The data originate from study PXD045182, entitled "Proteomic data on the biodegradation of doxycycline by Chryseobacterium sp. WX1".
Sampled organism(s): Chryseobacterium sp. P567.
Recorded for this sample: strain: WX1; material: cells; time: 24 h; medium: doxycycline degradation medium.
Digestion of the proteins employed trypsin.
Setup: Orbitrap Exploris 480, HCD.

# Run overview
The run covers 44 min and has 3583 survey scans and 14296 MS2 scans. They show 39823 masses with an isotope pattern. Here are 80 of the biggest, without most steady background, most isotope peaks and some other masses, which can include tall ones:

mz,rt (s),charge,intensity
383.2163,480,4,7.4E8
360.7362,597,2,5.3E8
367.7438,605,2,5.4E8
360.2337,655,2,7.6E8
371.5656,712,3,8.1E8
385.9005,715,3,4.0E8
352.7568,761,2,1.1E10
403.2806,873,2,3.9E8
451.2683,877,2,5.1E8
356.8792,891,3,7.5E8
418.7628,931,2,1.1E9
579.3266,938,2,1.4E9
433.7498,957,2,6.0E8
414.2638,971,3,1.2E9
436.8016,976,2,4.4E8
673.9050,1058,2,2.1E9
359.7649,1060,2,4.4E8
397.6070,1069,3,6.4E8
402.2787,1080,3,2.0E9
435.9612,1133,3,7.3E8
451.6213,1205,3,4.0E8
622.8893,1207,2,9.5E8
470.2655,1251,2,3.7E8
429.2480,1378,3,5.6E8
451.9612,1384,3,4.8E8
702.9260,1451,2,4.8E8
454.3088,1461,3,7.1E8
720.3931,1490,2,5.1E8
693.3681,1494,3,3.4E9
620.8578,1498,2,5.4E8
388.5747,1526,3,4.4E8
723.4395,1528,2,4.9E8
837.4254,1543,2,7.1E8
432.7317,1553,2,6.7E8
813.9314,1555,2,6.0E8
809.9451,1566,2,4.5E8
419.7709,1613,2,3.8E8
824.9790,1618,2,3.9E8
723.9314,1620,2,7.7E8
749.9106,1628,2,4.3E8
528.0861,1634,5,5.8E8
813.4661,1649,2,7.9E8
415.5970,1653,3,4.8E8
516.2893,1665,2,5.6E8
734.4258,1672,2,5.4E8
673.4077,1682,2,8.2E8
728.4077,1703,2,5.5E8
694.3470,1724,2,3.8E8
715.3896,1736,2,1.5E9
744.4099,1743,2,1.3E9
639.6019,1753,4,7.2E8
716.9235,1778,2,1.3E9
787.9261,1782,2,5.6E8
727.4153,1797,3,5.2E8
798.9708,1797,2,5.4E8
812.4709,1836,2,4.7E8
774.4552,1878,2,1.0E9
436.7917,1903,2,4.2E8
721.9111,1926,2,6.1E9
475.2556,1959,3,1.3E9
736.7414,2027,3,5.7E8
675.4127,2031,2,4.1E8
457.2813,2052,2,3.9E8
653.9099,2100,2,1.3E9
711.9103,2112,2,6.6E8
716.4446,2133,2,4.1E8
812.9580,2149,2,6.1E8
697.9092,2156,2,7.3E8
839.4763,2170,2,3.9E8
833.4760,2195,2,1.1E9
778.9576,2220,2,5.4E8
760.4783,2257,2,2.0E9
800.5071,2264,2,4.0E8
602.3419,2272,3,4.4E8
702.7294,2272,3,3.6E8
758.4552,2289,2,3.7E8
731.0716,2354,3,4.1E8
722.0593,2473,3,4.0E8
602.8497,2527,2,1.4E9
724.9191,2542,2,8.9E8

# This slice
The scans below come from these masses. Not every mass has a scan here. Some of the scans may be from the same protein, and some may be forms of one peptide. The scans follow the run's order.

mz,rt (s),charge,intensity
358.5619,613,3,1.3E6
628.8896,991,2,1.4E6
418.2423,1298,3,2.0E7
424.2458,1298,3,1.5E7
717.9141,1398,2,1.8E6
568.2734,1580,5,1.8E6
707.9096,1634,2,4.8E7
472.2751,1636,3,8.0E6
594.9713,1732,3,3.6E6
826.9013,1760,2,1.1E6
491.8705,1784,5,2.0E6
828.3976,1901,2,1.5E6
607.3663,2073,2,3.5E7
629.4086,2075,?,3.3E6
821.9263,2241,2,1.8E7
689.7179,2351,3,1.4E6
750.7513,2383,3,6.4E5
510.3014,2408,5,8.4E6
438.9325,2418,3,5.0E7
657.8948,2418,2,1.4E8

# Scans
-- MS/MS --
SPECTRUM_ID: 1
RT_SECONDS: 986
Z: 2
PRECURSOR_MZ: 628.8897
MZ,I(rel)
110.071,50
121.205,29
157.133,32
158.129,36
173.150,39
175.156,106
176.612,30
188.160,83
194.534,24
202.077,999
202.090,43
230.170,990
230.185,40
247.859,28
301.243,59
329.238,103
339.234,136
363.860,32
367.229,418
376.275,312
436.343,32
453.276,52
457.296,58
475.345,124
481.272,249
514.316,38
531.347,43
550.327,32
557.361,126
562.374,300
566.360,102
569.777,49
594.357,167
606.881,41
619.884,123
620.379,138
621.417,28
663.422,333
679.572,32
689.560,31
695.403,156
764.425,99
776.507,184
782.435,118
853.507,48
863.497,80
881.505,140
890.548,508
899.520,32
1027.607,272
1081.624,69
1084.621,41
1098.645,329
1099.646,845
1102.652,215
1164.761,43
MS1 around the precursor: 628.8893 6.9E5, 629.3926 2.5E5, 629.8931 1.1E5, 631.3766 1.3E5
Top hit: [+229.1629]-HNLTSVK[+229.1629]
Posterior probability: 90%
Not ruled out: none in contention
Source protein: Diaminopimelate epimerase (dapF, A0A411DM98, Chryseobacterium indologenes)
What each peak is:
m/z 110.071: Imm-H
m/z 230.170: cleaved tag
m/z 339.234: a1
m/z 367.229: b1
m/z 376.275: y1
m/z 453.276: a2
m/z 475.345: y2
m/z 481.272: b2
m/z 562.374: y3
m/z 566.360: a3
m/z 594.357: b3
m/z 619.884: prec-H2O++
m/z 620.379: prec-NH3++
m/z 663.422: y4
m/z 695.403: b4
m/z 764.425: b5-H2O
m/z 776.507: y5
m/z 782.435: b5
m/z 853.507: a6
m/z 863.497: b6-H2O
m/z 881.505: b6
m/z 890.548: y6

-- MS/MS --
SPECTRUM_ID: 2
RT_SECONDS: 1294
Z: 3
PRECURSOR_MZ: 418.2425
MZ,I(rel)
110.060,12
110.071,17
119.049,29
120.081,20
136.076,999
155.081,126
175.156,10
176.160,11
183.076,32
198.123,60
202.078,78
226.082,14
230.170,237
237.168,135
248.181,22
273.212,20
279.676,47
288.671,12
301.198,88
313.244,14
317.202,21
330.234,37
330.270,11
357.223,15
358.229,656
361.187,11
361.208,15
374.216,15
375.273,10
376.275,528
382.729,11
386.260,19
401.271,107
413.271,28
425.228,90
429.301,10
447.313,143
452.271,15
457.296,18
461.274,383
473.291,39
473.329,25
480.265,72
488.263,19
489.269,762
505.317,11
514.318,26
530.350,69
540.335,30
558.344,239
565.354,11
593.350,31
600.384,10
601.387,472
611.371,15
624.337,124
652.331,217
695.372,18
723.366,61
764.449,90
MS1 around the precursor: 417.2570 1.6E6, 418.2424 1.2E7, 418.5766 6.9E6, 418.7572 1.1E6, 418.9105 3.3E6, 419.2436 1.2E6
Top hit: [+229.1629]-AGMYAT[-18.0106]AK[+229.1629]
Posterior probability: 90%
Not ruled out: none in contention
Source protein: Efflux RND transporter periplasmic adaptor subunit (EU348_15830, A0A411DQB9, Chryseobacterium indologenes)
What each peak is:
m/z 136.076: Imm-Y
m/z 155.081: internal AT[-18.0106]
m/z 230.170: cleaved tag
m/z 273.212: a1
m/z 301.198: y4++
m/z 330.234: a2
m/z 358.229: b2
m/z 374.216: y5-NH3++
m/z 376.275: y1
m/z 382.729: y5++
m/z 429.301: y2-H2O
m/z 447.313: y2
m/z 461.274: a3
m/z 489.269: b3
m/z 530.350: y3
m/z 601.387: y4
m/z 624.337: a4
m/z 652.331: b4
m/z 695.372: a5
m/z 723.366: b5
m/z 764.449: y5

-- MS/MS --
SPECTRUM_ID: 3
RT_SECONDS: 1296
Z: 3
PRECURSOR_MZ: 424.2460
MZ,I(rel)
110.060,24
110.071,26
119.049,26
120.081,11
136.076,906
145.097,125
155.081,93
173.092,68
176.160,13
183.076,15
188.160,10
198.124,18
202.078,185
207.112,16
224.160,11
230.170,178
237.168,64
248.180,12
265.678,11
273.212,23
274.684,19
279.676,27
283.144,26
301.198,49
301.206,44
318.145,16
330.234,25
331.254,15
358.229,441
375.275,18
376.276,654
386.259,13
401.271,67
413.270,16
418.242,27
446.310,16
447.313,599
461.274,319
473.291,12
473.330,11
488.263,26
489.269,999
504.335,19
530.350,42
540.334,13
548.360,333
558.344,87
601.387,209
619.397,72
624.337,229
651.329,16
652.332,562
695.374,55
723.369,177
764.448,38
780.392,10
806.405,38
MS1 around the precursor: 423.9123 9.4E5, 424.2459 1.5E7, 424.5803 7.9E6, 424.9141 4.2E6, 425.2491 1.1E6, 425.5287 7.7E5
Relative to scan 2, the neutral mass is about 18.01 Da heavier. Shared peaks include scan 2's b2, b3, b4, b5, y1 and y2. Shifted by that mass: scan 2's y3 to 548.360, y4 to 619.397.
Top hit: [+229.1629]-AGMYATAK[+229.1629]
Posterior probability: 95%
Not ruled out: none in contention
Source protein: Efflux RND transporter periplasmic adaptor subunit (EU348_15830, A0A411DQB9, Chryseobacterium indologenes)
What each peak is:
m/z 136.076: Imm-Y
m/z 145.097: internal AT-CO
m/z 155.081: internal AT-H2O
m/z 173.092: internal AT
m/z 224.160: y2++
m/z 230.170: cleaved tag
m/z 265.678: y3-H2O++
m/z 273.212: a1
m/z 274.684: y3++
m/z 301.198: y4-H2O++
m/z 301.206: b1
m/z 330.234: a2
m/z 358.229: b2
m/z 376.276: y1
m/z 418.242: prec-H2O+++
m/z 447.313: y2
m/z 461.274: a3
m/z 489.269: b3
m/z 530.350: y3-H2O
m/z 548.360: y3
m/z 601.387: y4-H2O
m/z 619.397: y4
m/z 624.337: a4
m/z 652.332: b4
m/z 695.374: a5
m/z 723.369: b5
m/z 764.448: y5-H2O
m/z 806.405: b6-H2O

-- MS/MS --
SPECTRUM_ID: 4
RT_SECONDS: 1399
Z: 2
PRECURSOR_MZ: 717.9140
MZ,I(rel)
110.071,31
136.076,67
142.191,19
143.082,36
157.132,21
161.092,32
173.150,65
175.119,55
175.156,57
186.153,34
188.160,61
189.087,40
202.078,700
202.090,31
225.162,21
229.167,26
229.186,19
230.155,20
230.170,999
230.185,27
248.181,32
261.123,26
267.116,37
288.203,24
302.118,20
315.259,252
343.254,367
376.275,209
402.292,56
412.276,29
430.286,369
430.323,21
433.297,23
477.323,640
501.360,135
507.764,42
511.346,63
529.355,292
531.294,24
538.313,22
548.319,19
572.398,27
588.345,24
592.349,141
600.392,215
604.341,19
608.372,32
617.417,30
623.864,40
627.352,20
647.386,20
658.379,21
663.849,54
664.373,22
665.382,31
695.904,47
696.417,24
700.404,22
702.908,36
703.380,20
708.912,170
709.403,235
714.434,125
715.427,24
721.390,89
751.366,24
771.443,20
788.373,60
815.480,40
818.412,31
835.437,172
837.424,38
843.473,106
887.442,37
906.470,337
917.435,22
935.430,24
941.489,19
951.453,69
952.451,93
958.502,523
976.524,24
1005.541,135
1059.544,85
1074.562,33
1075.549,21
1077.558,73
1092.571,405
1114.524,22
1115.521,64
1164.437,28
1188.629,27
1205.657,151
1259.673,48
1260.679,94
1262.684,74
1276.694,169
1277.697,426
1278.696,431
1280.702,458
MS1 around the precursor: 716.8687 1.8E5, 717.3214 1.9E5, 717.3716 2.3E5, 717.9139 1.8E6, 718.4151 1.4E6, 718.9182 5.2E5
Top hit: [+229.1629]-LSVANEDTK[+229.1629]
Posterior probability: 99%
Not ruled out: none in contention
Source protein: Electron transfer flavoprotein subunit alpha/FixB family protein (EG352_04240, A0A1Z3W113, Chryseobacterium indologenes)
What each peak is:
m/z 230.170: cleaved tag
m/z 315.259: a1
m/z 343.254: b1
m/z 376.275: y1
m/z 402.292: a2
m/z 412.276: b2-H2O
m/z 430.286: b2
m/z 477.323: y2
m/z 501.360: a3
m/z 511.346: b3-H2O
m/z 529.355: b3
m/z 572.398: a4
m/z 592.349: y3
m/z 600.392: b4
m/z 696.417: b5-H2O
m/z 703.380: y4-H2O
m/z 708.912: prec-H2O++
m/z 709.403: prec-NH3++
m/z 714.434: b5
m/z 721.390: y4
m/z 815.480: a6
m/z 818.412: y5-NH3
m/z 835.437: y5
m/z 843.473: b6
m/z 906.470: y6
m/z 958.502: b7
m/z 1005.541: y7
m/z 1059.544: b8
m/z 1074.562: y8-H2O
m/z 1075.549: y8-NH3
m/z 1092.571: y8

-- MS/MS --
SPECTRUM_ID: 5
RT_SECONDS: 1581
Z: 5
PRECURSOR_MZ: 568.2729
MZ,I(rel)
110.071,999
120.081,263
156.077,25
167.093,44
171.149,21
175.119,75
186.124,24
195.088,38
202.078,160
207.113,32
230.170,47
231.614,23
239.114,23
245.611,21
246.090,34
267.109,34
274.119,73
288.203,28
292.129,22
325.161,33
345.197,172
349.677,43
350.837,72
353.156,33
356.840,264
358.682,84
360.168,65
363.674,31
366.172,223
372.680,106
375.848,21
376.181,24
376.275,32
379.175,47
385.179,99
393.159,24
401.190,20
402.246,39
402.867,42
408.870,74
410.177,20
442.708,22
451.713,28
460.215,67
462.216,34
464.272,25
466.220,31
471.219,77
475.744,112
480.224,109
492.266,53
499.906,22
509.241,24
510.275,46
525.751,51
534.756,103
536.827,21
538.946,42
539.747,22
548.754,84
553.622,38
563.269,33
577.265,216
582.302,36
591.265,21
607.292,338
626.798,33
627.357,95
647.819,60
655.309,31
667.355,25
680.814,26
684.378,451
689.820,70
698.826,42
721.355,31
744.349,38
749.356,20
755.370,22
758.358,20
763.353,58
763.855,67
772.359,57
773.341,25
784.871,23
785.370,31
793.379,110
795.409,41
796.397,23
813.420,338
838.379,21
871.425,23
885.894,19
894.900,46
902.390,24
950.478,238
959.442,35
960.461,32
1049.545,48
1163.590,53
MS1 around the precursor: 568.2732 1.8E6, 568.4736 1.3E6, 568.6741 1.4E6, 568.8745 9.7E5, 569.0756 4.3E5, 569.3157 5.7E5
Top hit: [+229.1629]-DFN[+0.9840]HGTGHGVGSFMNVHEGPQNIR
Posterior probability: 99%
Not ruled out: none in contention
Source protein: Aminopeptidase P family protein (EU348_03315, A0A411DIP1, Chryseobacterium indologenes)
What each peak is:
m/z 110.071: Imm-H
m/z 120.081: Imm-F
m/z 167.093: internal HG-CO
m/z 175.119: y1
m/z 195.088: internal HG
m/z 230.170: cleaved tag
m/z 239.114: internal HE-CO
m/z 246.090: internal MN
m/z 267.109: internal HE
m/z 274.119: internal GSF-H2O
m/z 288.203: y2
m/z 292.129: internal GSF
m/z 345.197: b1
m/z 353.156: internal HGTG
m/z 363.674: b4-H2O++
m/z 366.172: b8+++
m/z 372.680: b4++
m/z 385.179: b9+++
m/z 393.159: internal FMN
m/z 401.190: b5++
m/z 402.246: y3
m/z 442.708: b6-H2O++
m/z 451.713: b6++
m/z 464.272: a2
m/z 466.220: b12+++
m/z 471.219: b7-H2O++
m/z 475.744: y8++
m/z 480.224: b7++
m/z 492.266: b2
m/z 539.747: b8-H2O++
m/z 548.754: b8++
m/z 577.265: b9++
m/z 582.302: y10++
m/z 607.292: b3
m/z 626.798: b10++
m/z 627.357: y5
m/z 647.819: y11++
m/z 655.309: b11++
m/z 667.355: y6-NH3
m/z 684.378: y6
m/z 689.820: b12-H2O++
m/z 698.826: b12++
m/z 721.355: y12++
m/z 744.349: b4
m/z 763.353: b13-H2O++
m/z 763.855: b13-H2O++ M+1
m/z 772.359: b13++
m/z 784.871: y14-NH3++
m/z 785.370: y14-NH3++ M+1
m/z 793.379: y14++
m/z 795.409: y7-H2O
m/z 796.397: y7-NH3
m/z 813.420: y7
m/z 871.425: y16++
m/z 885.894: b15-H2O++
m/z 894.900: b15++
m/z 950.478: y8
m/z 959.442: b7
m/z 1049.545: y9
m/z 1163.590: y10

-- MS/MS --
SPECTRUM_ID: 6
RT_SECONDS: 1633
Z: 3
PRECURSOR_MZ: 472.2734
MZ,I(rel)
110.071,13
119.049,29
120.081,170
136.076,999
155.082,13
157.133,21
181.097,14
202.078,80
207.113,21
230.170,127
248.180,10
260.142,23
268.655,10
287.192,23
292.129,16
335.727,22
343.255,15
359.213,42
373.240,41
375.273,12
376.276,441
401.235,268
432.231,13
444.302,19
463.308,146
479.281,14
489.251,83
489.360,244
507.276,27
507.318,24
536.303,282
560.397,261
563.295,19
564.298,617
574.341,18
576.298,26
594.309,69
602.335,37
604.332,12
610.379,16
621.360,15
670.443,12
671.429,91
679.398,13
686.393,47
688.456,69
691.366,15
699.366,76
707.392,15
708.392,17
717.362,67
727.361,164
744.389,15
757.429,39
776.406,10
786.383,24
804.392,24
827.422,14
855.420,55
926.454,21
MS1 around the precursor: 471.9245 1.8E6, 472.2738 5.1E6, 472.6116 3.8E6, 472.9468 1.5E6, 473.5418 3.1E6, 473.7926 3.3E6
Top hit: [+229.1629]-GNYYQALK[+229.1629]
Posterior probability: 95%
Not ruled out: none in contention
Source protein: TPM domain-containing protein (EU348_13975, A0A411DPE4, Chryseobacterium indologenes)
What each peak is:
m/z 136.076: Imm-Y
m/z 230.170: cleaved tag
m/z 287.192: b1
m/z 292.129: internal YQ
m/z 373.240: a2
m/z 376.276: y1
m/z 401.235: b2
m/z 489.360: y2
m/z 536.303: a3
m/z 560.397: y3
m/z 564.298: b3
m/z 670.443: y4-H2O
m/z 671.429: y4-NH3
m/z 688.456: y4
m/z 699.366: a4
m/z 727.361: b4
m/z 827.422: a5
m/z 855.420: b5
m/z 926.454: b6

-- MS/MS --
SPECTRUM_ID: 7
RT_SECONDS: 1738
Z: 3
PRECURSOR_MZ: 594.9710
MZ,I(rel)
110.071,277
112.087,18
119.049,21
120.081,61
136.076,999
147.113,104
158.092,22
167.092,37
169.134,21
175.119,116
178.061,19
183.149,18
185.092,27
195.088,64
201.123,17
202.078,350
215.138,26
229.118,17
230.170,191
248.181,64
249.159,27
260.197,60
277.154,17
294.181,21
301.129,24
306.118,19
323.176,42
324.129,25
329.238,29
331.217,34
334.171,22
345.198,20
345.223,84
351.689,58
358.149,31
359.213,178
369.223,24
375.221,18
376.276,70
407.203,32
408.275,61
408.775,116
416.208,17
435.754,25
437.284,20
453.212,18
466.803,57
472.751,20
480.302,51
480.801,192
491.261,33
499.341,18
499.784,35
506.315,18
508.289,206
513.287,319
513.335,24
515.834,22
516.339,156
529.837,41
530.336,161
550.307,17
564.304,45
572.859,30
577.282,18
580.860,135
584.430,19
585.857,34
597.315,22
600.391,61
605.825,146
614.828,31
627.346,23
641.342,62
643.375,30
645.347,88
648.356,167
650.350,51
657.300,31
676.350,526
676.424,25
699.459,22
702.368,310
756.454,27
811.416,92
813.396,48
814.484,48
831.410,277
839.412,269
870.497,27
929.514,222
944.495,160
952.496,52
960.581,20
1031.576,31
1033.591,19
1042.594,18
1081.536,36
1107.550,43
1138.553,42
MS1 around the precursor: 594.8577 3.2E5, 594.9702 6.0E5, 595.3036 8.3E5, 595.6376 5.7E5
Top hit: [+229.1629]-EPGYYLEGHYGIR
Posterior probability: 99%
Not ruled out: none in contention
Source protein: Aminopeptidase P family protein (EU348_03315, A0A411DIP1, Chryseobacterium indologenes)
What each peak is:
m/z 110.071: Imm-H
m/z 112.087: Imm-R-NH3
m/z 136.076: Imm-Y
m/z 158.092: y1-NH3
m/z 167.092: internal GH-CO
m/z 175.119: y1
m/z 195.088: internal GH
m/z 230.170: cleaved tag
m/z 249.159: internal YL-CO
m/z 277.154: internal YL
m/z 301.129: internal HY
m/z 306.118: internal EGH-H2O
m/z 323.176: y5++
m/z 324.129: internal EGH
m/z 331.217: a1
m/z 345.223: y3
m/z 351.689: y6++
m/z 358.149: internal GHY
m/z 359.213: b1
m/z 407.203: y7-H2O++
m/z 416.208: y7++
m/z 472.751: y8++
m/z 491.261: y4-NH3
m/z 508.289: y4
m/z 513.287: b3
m/z 645.347: y5
m/z 648.356: a4
m/z 676.350: b4
m/z 702.368: y6
m/z 811.416: a5
m/z 813.396: y7-H2O
m/z 831.410: y7
m/z 839.412: b5
m/z 944.495: y8
m/z 952.496: b6
m/z 1081.536: b7
m/z 1107.550: y9
m/z 1138.553: b8

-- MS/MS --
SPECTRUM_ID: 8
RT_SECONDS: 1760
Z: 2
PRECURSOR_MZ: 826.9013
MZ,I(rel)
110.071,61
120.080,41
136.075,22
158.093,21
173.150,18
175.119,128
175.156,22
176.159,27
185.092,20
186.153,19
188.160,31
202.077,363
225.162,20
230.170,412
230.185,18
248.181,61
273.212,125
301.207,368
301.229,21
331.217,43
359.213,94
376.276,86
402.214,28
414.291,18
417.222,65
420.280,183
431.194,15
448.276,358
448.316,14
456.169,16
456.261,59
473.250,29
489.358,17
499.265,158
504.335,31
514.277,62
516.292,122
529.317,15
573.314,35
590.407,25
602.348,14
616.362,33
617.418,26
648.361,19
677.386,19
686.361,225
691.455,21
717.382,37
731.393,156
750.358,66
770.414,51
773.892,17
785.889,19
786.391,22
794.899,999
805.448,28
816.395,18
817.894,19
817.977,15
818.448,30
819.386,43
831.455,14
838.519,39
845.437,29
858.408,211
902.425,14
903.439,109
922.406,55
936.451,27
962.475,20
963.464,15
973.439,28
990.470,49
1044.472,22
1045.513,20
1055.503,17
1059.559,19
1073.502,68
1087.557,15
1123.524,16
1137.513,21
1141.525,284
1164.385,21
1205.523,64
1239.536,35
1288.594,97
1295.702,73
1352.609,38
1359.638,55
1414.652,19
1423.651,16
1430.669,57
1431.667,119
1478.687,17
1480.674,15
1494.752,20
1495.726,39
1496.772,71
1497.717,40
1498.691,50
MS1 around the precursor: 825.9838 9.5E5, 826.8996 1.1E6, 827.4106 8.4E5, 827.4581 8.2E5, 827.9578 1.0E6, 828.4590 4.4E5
Top hit: [+229.1629]-AFPADGDSM[+15.9949]PPFR
Posterior probability: 80%
Not ruled out: something else - 20%
Source protein: LexA family transcriptional regulator (EU348_08045, A0A411DL95, Chryseobacterium indologenes), if the peptide is right
What each peak is:
m/z 120.080: Imm-F
m/z 158.093: y1-NH3
m/z 175.119: y1
m/z 230.170: cleaved tag
m/z 273.212: a1
m/z 301.207: b1
m/z 402.214: y3-NH3
m/z 420.280: a2
m/z 431.194: internal FPAD
m/z 448.276: b2
m/z 456.169: internal PADGD
m/z 499.265: y4-NH3
m/z 516.292: y4
m/z 616.362: b4
m/z 686.361: y6-CH4SO
m/z 731.393: b5
m/z 750.358: y6
m/z 794.899: prec-CH4SO++
m/z 817.894: prec-H2O++
m/z 858.408: y8-CH4SO
m/z 903.439: b7
m/z 922.406: y8
m/z 962.475: a8
m/z 973.439: y9-CH4SO
m/z 990.470: b8
m/z 1044.472: y10-CH4SO
m/z 1073.502: b9-CH4SO
m/z 1137.513: b9
m/z 1141.525: y11-CH4SO
m/z 1205.523: y11
m/z 1288.594: y12-CH4SO
m/z 1478.687: b12

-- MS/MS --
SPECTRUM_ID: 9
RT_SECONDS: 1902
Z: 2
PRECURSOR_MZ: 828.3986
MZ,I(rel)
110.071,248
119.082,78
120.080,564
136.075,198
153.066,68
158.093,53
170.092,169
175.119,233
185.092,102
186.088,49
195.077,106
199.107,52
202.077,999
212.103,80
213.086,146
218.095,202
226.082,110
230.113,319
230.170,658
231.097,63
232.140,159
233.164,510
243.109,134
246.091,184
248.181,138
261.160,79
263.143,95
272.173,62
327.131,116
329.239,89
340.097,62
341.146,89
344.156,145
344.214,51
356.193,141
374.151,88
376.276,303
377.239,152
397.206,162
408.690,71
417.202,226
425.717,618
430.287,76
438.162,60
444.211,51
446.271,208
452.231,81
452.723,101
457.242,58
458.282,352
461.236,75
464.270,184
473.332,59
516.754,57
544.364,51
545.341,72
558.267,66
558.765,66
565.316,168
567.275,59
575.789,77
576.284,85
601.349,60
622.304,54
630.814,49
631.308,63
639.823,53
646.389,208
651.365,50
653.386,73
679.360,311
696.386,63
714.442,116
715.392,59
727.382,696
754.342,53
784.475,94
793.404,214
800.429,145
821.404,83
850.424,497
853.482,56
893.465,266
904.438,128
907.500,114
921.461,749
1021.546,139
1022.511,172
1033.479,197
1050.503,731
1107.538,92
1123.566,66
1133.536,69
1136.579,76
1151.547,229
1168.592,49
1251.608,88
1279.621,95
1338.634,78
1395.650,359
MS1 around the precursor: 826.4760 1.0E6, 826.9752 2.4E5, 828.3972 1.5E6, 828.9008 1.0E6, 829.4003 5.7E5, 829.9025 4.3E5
Top hit: [+229.1629]-FSTNNGAETQNML
Posterior probability: 99%
Not ruled out: none in contention
Source protein: Efflux RND transporter periplasmic adaptor subunit (EU348_15830, A0A411DQB9, Chryseobacterium indologenes)
What each peak is:
m/z 120.080: Imm-F
m/z 230.170: cleaved tag
m/z 243.109: internal NGA
m/z 263.143: y2
m/z 344.156: internal TQN
m/z 374.151: internal QNM
m/z 377.239: b1
m/z 464.270: b2
m/z 565.316: b3
m/z 651.365: a4
m/z 679.360: b4
m/z 793.404: b5
m/z 850.424: b6
m/z 893.465: a7
m/z 904.438: b7-NH3
m/z 921.461: b7
m/z 1022.511: a8
m/z 1033.479: b8-NH3
m/z 1050.503: b8
m/z 1133.536: b9-H2O
m/z 1151.547: b9
m/z 1251.608: a10
m/z 1279.621: b10

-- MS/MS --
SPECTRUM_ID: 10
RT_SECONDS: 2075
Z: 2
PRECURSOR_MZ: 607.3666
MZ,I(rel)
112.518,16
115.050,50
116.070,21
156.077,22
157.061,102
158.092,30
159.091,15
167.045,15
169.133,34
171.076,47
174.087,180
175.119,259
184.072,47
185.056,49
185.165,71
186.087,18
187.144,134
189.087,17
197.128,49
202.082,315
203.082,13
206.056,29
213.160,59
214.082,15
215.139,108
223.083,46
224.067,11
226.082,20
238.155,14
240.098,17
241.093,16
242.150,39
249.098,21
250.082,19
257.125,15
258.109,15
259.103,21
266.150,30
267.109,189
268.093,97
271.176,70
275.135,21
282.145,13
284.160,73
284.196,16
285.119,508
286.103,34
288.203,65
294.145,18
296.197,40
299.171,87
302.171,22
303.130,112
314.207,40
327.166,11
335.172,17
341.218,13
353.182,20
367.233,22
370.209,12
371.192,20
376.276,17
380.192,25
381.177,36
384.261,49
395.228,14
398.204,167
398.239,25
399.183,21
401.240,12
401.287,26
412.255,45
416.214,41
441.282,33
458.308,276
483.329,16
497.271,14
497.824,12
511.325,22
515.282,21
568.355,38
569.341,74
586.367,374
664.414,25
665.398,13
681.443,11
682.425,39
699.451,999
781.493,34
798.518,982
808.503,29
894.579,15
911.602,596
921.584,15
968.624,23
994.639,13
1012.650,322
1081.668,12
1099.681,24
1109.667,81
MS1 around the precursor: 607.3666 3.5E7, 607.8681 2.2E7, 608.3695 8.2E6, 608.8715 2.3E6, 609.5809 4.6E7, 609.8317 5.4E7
Top hit: NSTLVLQGLIR
Posterior probability: 99%
Not ruled out: none in contention
Source protein: Aminopeptidase P family protein (EU348_03315, A0A411DIP1, Chryseobacterium indologenes)
What each peak is:
m/z 158.092: y1-NH3
m/z 171.076: internal ST-H2O
m/z 174.087: a2
m/z 175.119: y1
m/z 184.072: b2-H2O
m/z 185.056: b2-NH3
m/z 185.165: internal LV-CO
m/z 186.087: internal QG
m/z 187.144: internal TL-CO
m/z 189.087: internal ST
m/z 197.128: internal TL-H2O
m/z 202.082: b2
m/z 213.160: internal LV
m/z 215.139: internal TL
m/z 242.150: internal LQ
m/z 271.176: y2-NH3
m/z 275.135: a3
m/z 284.160: internal STL-H2O
m/z 284.196: internal GLI
m/z 285.119: b3-H2O
m/z 286.103: b3-NH3
m/z 288.203: y2
m/z 296.197: internal TLV-H2O
m/z 299.171: internal LQG
m/z 302.171: internal STL
m/z 303.130: b3
m/z 314.207: internal TLV
m/z 341.218: internal VLQ
m/z 384.261: y3-NH3
m/z 398.204: b4-H2O
m/z 398.239: internal VLQG
m/z 399.183: b4-NH3
m/z 401.240: internal STLV
m/z 401.287: y3
m/z 412.255: internal LQGL
m/z 416.214: b4
m/z 441.282: y4-NH3
m/z 458.308: y4
m/z 497.271: b5-H2O
m/z 497.824: y9-H2O++
m/z 515.282: b5
m/z 569.341: y5-NH3
m/z 586.367: y5
m/z 682.425: y6-NH3
m/z 699.451: y6
m/z 781.493: y7-NH3
m/z 798.518: y7
m/z 894.579: y8-NH3
m/z 911.602: y8
m/z 994.639: y9-H2O
m/z 1012.650: y9
m/z 1081.668: y10-H2O
m/z 1099.681: y10

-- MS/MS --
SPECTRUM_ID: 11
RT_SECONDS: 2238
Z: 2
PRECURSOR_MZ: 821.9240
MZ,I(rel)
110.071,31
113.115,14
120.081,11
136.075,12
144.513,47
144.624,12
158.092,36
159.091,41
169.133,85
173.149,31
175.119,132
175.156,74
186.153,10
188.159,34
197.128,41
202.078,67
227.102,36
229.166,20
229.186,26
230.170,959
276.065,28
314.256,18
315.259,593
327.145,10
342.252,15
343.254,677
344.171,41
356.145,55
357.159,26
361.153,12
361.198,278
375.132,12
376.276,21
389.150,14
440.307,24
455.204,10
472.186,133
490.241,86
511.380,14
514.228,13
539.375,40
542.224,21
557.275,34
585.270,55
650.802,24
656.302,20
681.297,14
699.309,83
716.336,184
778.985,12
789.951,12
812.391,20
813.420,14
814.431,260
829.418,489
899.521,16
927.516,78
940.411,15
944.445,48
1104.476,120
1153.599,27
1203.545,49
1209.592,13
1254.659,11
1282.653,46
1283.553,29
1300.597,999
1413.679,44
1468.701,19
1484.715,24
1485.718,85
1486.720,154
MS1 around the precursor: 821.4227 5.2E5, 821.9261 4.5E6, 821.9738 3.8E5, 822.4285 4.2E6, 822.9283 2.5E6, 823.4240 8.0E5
Top hit: [+229.1629]-IPVC[+57.0215]DIPEEWR
Posterior probability: 99%
Not ruled out: none in contention
Source protein: NH(3)-dependent NAD(+) synthetase (nadE, A0A411DJC9, Chryseobacterium indologenes)
What each peak is:
m/z 158.092: y1-NH3
m/z 159.091: Imm-W
m/z 169.133: internal PV-CO
m/z 175.119: y1
m/z 197.128: internal PV
m/z 227.102: internal PE
m/z 230.170: cleaved tag
m/z 276.065: internal C[+57.0215]D
m/z 315.259: a1
m/z 343.254: b1
m/z 344.171: y2-NH3
m/z 356.145: internal PEE
m/z 357.159: internal PVC[+57.0215]
m/z 361.198: y2
m/z 375.132: internal VC[+57.0215]D
m/z 389.150: internal C[+57.0215]DI
m/z 440.307: b2
m/z 472.186: internal PVC[+57.0215]D
m/z 490.241: y3
m/z 511.380: a3
m/z 539.375: b3
m/z 542.224: internal PEEW
m/z 585.270: internal PVC[+57.0215]DI
m/z 650.802: y10++
m/z 699.309: y5-NH3
m/z 716.336: y5
m/z 812.391: y6-NH3
m/z 813.420: prec-NH3++
m/z 814.431: b5
m/z 829.418: y6
m/z 899.521: a6
m/z 927.516: b6
m/z 944.445: y7
m/z 1104.476: y8
m/z 1203.545: y9
m/z 1254.659: a9
m/z 1282.653: b9
m/z 1300.597: y10

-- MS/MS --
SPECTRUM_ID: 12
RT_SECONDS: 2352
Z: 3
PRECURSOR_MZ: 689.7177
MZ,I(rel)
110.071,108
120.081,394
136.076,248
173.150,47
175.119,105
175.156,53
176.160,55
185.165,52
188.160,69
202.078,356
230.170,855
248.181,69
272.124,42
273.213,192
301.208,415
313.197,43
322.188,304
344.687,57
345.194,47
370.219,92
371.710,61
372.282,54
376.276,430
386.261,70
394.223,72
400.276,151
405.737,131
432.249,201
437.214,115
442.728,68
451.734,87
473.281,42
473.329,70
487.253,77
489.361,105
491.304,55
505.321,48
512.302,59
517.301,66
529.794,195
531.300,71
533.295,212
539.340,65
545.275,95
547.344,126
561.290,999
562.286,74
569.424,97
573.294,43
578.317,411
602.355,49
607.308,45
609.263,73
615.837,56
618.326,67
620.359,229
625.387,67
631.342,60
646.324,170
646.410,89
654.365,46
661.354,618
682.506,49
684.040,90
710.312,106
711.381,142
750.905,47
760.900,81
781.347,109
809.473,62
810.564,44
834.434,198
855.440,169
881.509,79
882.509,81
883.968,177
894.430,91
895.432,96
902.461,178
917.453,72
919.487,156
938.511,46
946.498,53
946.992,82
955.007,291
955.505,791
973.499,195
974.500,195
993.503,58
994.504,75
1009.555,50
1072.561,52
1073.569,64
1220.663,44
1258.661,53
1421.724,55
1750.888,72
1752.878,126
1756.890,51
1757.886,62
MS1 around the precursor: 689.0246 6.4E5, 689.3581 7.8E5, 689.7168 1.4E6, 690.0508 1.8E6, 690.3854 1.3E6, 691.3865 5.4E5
Top hit: none found

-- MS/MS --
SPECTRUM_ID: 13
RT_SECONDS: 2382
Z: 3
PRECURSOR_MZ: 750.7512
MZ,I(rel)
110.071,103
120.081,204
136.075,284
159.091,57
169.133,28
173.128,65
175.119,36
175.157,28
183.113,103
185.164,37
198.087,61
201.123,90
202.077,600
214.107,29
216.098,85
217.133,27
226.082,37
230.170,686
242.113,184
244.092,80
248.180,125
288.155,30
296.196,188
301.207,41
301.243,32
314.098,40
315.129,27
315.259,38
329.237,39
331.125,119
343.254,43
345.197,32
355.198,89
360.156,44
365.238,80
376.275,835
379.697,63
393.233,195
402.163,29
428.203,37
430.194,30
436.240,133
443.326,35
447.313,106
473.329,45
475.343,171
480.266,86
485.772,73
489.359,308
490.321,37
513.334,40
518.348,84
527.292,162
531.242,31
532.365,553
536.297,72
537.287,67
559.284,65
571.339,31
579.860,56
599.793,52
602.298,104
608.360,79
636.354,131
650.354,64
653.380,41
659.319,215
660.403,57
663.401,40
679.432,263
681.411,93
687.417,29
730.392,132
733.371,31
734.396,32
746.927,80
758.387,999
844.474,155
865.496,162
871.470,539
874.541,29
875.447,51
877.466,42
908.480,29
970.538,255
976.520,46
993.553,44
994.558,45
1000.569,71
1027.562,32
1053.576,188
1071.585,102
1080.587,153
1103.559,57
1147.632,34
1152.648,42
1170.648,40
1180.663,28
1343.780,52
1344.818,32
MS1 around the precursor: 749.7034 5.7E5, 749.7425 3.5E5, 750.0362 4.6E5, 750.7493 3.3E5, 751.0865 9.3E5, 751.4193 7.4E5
Top hit: [+229.1629]-AEGN[+0.9840]GVIVTVSQN[+0.9840]AFGVK[+229.1629]
Posterior probability: 95%
Not ruled out: none in contention
Source protein: Electron transfer flavoprotein subunit alpha/FixB family protein (EG352_04240, A0A1Z3W113, Chryseobacterium indologenes)
What each peak is:
m/z 120.081: Imm-F
m/z 173.128: internal VT-CO
m/z 183.113: internal VT-H2O
m/z 198.087: internal SQ-H2O
m/z 201.123: internal VT
m/z 216.098: internal SQ
m/z 230.170: cleaved tag
m/z 244.092: internal QN[+0.9840]
m/z 288.155: internal TVS
m/z 301.207: b1
m/z 315.129: internal QN[+0.9840]A
m/z 331.125: internal SQN[+0.9840]
m/z 376.275: y1
m/z 402.163: internal SQN[+0.9840]A
m/z 430.194: internal VSQN[+0.9840]
m/z 475.343: y2
m/z 532.365: y3
m/z 602.298: b4
m/z 659.319: b5
m/z 679.432: y4
m/z 730.392: a6
m/z 746.927: y12++
m/z 758.387: b6
m/z 865.496: y6
m/z 871.470: b7
m/z 970.538: b8
m/z 976.520: y7-NH3
m/z 993.553: y7
m/z 994.558: y7 M+1
m/z 1053.576: b9-H2O
m/z 1071.585: b9
m/z 1080.587: y8
m/z 1152.648: b10-H2O
m/z 1170.648: b10

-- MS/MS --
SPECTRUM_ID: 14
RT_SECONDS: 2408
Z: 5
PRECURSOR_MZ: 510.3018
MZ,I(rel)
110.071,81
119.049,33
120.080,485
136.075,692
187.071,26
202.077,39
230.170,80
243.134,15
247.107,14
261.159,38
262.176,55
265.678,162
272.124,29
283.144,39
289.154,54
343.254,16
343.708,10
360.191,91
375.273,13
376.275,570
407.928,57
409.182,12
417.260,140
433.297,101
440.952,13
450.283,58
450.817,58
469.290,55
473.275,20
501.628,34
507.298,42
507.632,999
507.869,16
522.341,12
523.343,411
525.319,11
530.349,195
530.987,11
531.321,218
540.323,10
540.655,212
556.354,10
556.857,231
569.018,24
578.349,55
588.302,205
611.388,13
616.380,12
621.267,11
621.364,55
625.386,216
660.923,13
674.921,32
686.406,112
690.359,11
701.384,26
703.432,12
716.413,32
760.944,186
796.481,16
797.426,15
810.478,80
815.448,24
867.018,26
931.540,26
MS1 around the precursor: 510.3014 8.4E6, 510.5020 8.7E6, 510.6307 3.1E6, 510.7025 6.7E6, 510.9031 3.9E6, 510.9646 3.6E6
Top hit: [+229.1629]-IISK[+229.1629]PDHVGDVLEYFK[+229.1629]
Posterior probability: 99%
Not ruled out: none in contention
Source protein: TlpA family protein disulfide reductase (EU348_20220, A0A411DSN1, Chryseobacterium indologenes)
What each peak is:
m/z 110.071: Imm-H
m/z 120.080: Imm-F
m/z 136.075: Imm-Y
m/z 230.170: cleaved tag
m/z 243.134: internal LE
m/z 262.176: y2++
m/z 272.124: internal VGD
m/z 343.254: b1
m/z 343.708: y3++
m/z 376.275: y1
m/z 409.182: internal DHVG
m/z 417.260: b7+++
m/z 450.283: b8+++
m/z 450.817: b4++
m/z 469.290: b9+++
m/z 507.632: b10+++
m/z 523.343: y2
m/z 540.655: b11+++
m/z 556.857: b6++
m/z 578.349: b12+++
m/z 616.380: b7-H2O++
m/z 621.364: b13+++
m/z 625.386: b7++
m/z 674.921: b8++
m/z 686.406: y3
m/z 703.432: b9++
m/z 760.944: b10++
m/z 810.478: b11++
m/z 815.448: y4
m/z 867.018: b12++
m/z 931.540: b13++

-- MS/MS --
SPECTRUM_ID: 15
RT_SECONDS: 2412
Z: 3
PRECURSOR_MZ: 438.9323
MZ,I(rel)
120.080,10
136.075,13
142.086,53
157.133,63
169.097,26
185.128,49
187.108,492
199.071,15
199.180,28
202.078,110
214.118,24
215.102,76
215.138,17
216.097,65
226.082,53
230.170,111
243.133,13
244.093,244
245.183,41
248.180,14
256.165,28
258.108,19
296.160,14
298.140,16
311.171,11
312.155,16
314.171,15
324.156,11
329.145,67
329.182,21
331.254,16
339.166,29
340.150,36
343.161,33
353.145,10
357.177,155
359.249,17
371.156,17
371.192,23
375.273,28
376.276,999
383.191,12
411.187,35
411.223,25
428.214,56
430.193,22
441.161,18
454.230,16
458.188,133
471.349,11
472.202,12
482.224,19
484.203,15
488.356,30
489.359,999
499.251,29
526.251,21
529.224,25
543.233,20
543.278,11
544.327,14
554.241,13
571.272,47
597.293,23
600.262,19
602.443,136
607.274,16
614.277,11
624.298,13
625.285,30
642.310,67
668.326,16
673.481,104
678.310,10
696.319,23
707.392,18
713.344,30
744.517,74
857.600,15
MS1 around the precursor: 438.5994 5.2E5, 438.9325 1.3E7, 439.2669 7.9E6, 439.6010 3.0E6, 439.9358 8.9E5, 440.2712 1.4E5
Top hit: DVNELAAILK[+229.1629]
Posterior probability: 99%
Not ruled out: none in contention
Source protein: Large ribosomal subunit protein bL12 (rplL, A0A411DIF4, Chryseobacterium indologenes)
What each peak is:
m/z 157.133: internal LA-CO
m/z 185.128: internal LA
m/z 187.108: a2
m/z 214.118: internal VN
m/z 215.102: b2
m/z 215.138: internal EL-CO
m/z 216.097: internal NE-CO
m/z 226.082: internal NE-H2O
m/z 230.170: cleaved tag
m/z 243.133: internal EL
m/z 244.093: internal NE
m/z 245.183: y2++
m/z 256.165: internal LAA
m/z 296.160: internal ELA-H2O
m/z 314.171: internal ELA
m/z 329.145: b3
m/z 339.166: internal NEL-H2O
m/z 343.161: internal VNE
m/z 357.177: internal NEL
m/z 359.249: y1-NH3
m/z 376.276: y1
m/z 428.214: internal NELA
m/z 430.193: a4
m/z 441.161: b4-NH3
m/z 458.188: b4
m/z 471.349: y2-H2O
m/z 489.359: y2
m/z 543.278: a5
m/z 554.241: b5-NH3
m/z 571.272: b5
m/z 602.443: y3
m/z 624.298: b6-H2O
m/z 625.285: b6-NH3
m/z 642.310: b6
m/z 673.481: y4
m/z 696.319: b7-NH3
m/z 713.344: b7
m/z 744.517: y5
m/z 857.600: y6

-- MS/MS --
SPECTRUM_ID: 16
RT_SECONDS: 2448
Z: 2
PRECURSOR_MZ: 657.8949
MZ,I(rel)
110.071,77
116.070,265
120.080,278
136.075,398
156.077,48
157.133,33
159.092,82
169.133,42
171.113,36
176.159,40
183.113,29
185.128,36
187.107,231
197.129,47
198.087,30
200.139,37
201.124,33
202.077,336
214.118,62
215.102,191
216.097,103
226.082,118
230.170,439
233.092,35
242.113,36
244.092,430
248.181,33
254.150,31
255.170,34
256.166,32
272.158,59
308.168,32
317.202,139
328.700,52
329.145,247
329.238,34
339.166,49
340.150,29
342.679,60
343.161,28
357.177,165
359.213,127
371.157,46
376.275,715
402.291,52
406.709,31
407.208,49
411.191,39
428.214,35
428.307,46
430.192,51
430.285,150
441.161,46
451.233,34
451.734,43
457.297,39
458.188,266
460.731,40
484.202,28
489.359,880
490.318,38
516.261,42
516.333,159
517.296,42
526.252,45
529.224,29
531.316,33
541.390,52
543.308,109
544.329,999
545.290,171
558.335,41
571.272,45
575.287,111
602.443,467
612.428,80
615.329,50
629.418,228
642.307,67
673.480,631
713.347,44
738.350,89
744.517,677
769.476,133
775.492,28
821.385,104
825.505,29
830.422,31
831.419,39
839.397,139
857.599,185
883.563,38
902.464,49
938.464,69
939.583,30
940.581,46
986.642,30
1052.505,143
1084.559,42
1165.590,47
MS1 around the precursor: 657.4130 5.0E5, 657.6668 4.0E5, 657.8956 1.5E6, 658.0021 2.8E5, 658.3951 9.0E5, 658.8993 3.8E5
Same neutral mass as scan 15, at another charge. Recurring here: scan 15's b6, b7, y1, y2, y3, y4, y5 and y6.
Top hit: DVNELAAILK[+229.1629]
Posterior probability: 99%
Not ruled out: none in contention
Source protein: Large ribosomal subunit protein bL12 (rplL, A0A411DIF4, Chryseobacterium indologenes)
What each peak is:
m/z 187.107: a2
m/z 215.102: b2
m/z 230.170: cleaved tag
m/z 256.166: internal LAA
m/z 329.145: b3
m/z 339.166: internal NEL-H2O
m/z 343.161: internal VNE
m/z 357.177: internal NEL
m/z 376.275: y1
m/z 428.214: internal NELA
m/z 430.192: a4
m/z 441.161: b4-NH3
m/z 458.188: b4
m/z 489.359: y2
m/z 571.272: b5
m/z 602.443: y3
m/z 642.307: b6
m/z 673.480: y4
m/z 713.347: b7
m/z 744.517: y5
m/z 857.599: y6
m/z 986.642: y7

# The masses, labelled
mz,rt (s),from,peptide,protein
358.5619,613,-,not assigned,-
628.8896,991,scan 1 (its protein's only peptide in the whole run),[+229.1629]-HNLTSVK[+229.1629],dapF (rests on one peptide)
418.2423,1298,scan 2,[+229.1629]-AGMYAT[-18.0106]AK[+229.1629],Efflux RND transporter periplasmic adaptor subunit (A0A411DQB9)
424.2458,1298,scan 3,[+229.1629]-AGMYATAK[+229.1629],Efflux RND transporter periplasmic adaptor subunit (A0A411DQB9)
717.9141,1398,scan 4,[+229.1629]-LSVANEDTK[+229.1629],Electron transfer flavoprotein subunit alpha/FixB family protein (A0A1Z3W113)
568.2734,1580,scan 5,[+229.1629]-DFN[+0.9840]HGTGHGVGSFMNVHEGPQNIR,Aminopeptidase P family protein (A0A411DIP1)
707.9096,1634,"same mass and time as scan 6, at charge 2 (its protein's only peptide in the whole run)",[+229.1629]-GNYYQALK[+229.1629],TPM domain-containing protein (A0A411DPE4) (rests on one peptide)
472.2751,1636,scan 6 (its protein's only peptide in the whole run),[+229.1629]-GNYYQALK[+229.1629],TPM domain-containing protein (A0A411DPE4) (rests on one peptide)
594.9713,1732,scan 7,[+229.1629]-EPGYYLEGHYGIR,Aminopeptidase P family protein (A0A411DIP1)
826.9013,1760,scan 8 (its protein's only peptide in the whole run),[+229.1629]-AFPADGDSM[+15.9949]PPFR (uncertain),"LexA family transcriptional regulator (A0A411DL95), if the peptide is right (rests on one peptide)"
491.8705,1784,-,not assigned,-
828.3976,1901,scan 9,[+229.1629]-FSTNNGAETQNML,Efflux RND transporter periplasmic adaptor subunit (A0A411DQB9)
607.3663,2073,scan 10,NSTLVLQGLIR,Aminopeptidase P family protein (A0A411DIP1)
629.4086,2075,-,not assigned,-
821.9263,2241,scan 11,[+229.1629]-IPVC[+57.0215]DIPEEWR,nadE
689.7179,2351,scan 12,not assigned,-
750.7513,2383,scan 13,[+229.1629]-AEGN[+0.9840]GVIVTVSQN[+0.9840]AFGVK[+229.1629],Electron transfer flavoprotein subunit alpha/FixB family protein (A0A1Z3W113)
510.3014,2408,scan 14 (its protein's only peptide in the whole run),[+229.1629]-IISK[+229.1629]PDHVGDVLEYFK[+229.1629],TlpA family protein disulfide reductase (A0A411DSN1) (rests on one peptide)
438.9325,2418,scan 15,DVNELAAILK[+229.1629],rplL
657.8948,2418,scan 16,DVNELAAILK[+229.1629],rplL

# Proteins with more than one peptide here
- Scans 2, 3 and 9: 2 peptides of Efflux RND transporter periplasmic adaptor subunit (EU348_15830, A0A411DQB9, Chryseobacterium indologenes). These scans cover residues 264-284 of its 353 residues.
- Scans 4 and 13: 2 peptides of Electron transfer flavoprotein subunit alpha/FixB family protein (EG352_04240, A0A1Z3W113, Chryseobacterium indologenes). These scans cover residues 141-158 and 171-179 of its 315 residues.
- Scans 5, 7 and 10: 3 peptides of Aminopeptidase P family protein (EU348_03315, A0A411DIP1, Chryseobacterium indologenes). These scans cover residues 421-431, 460-483 and 500-512 of its 589 residues.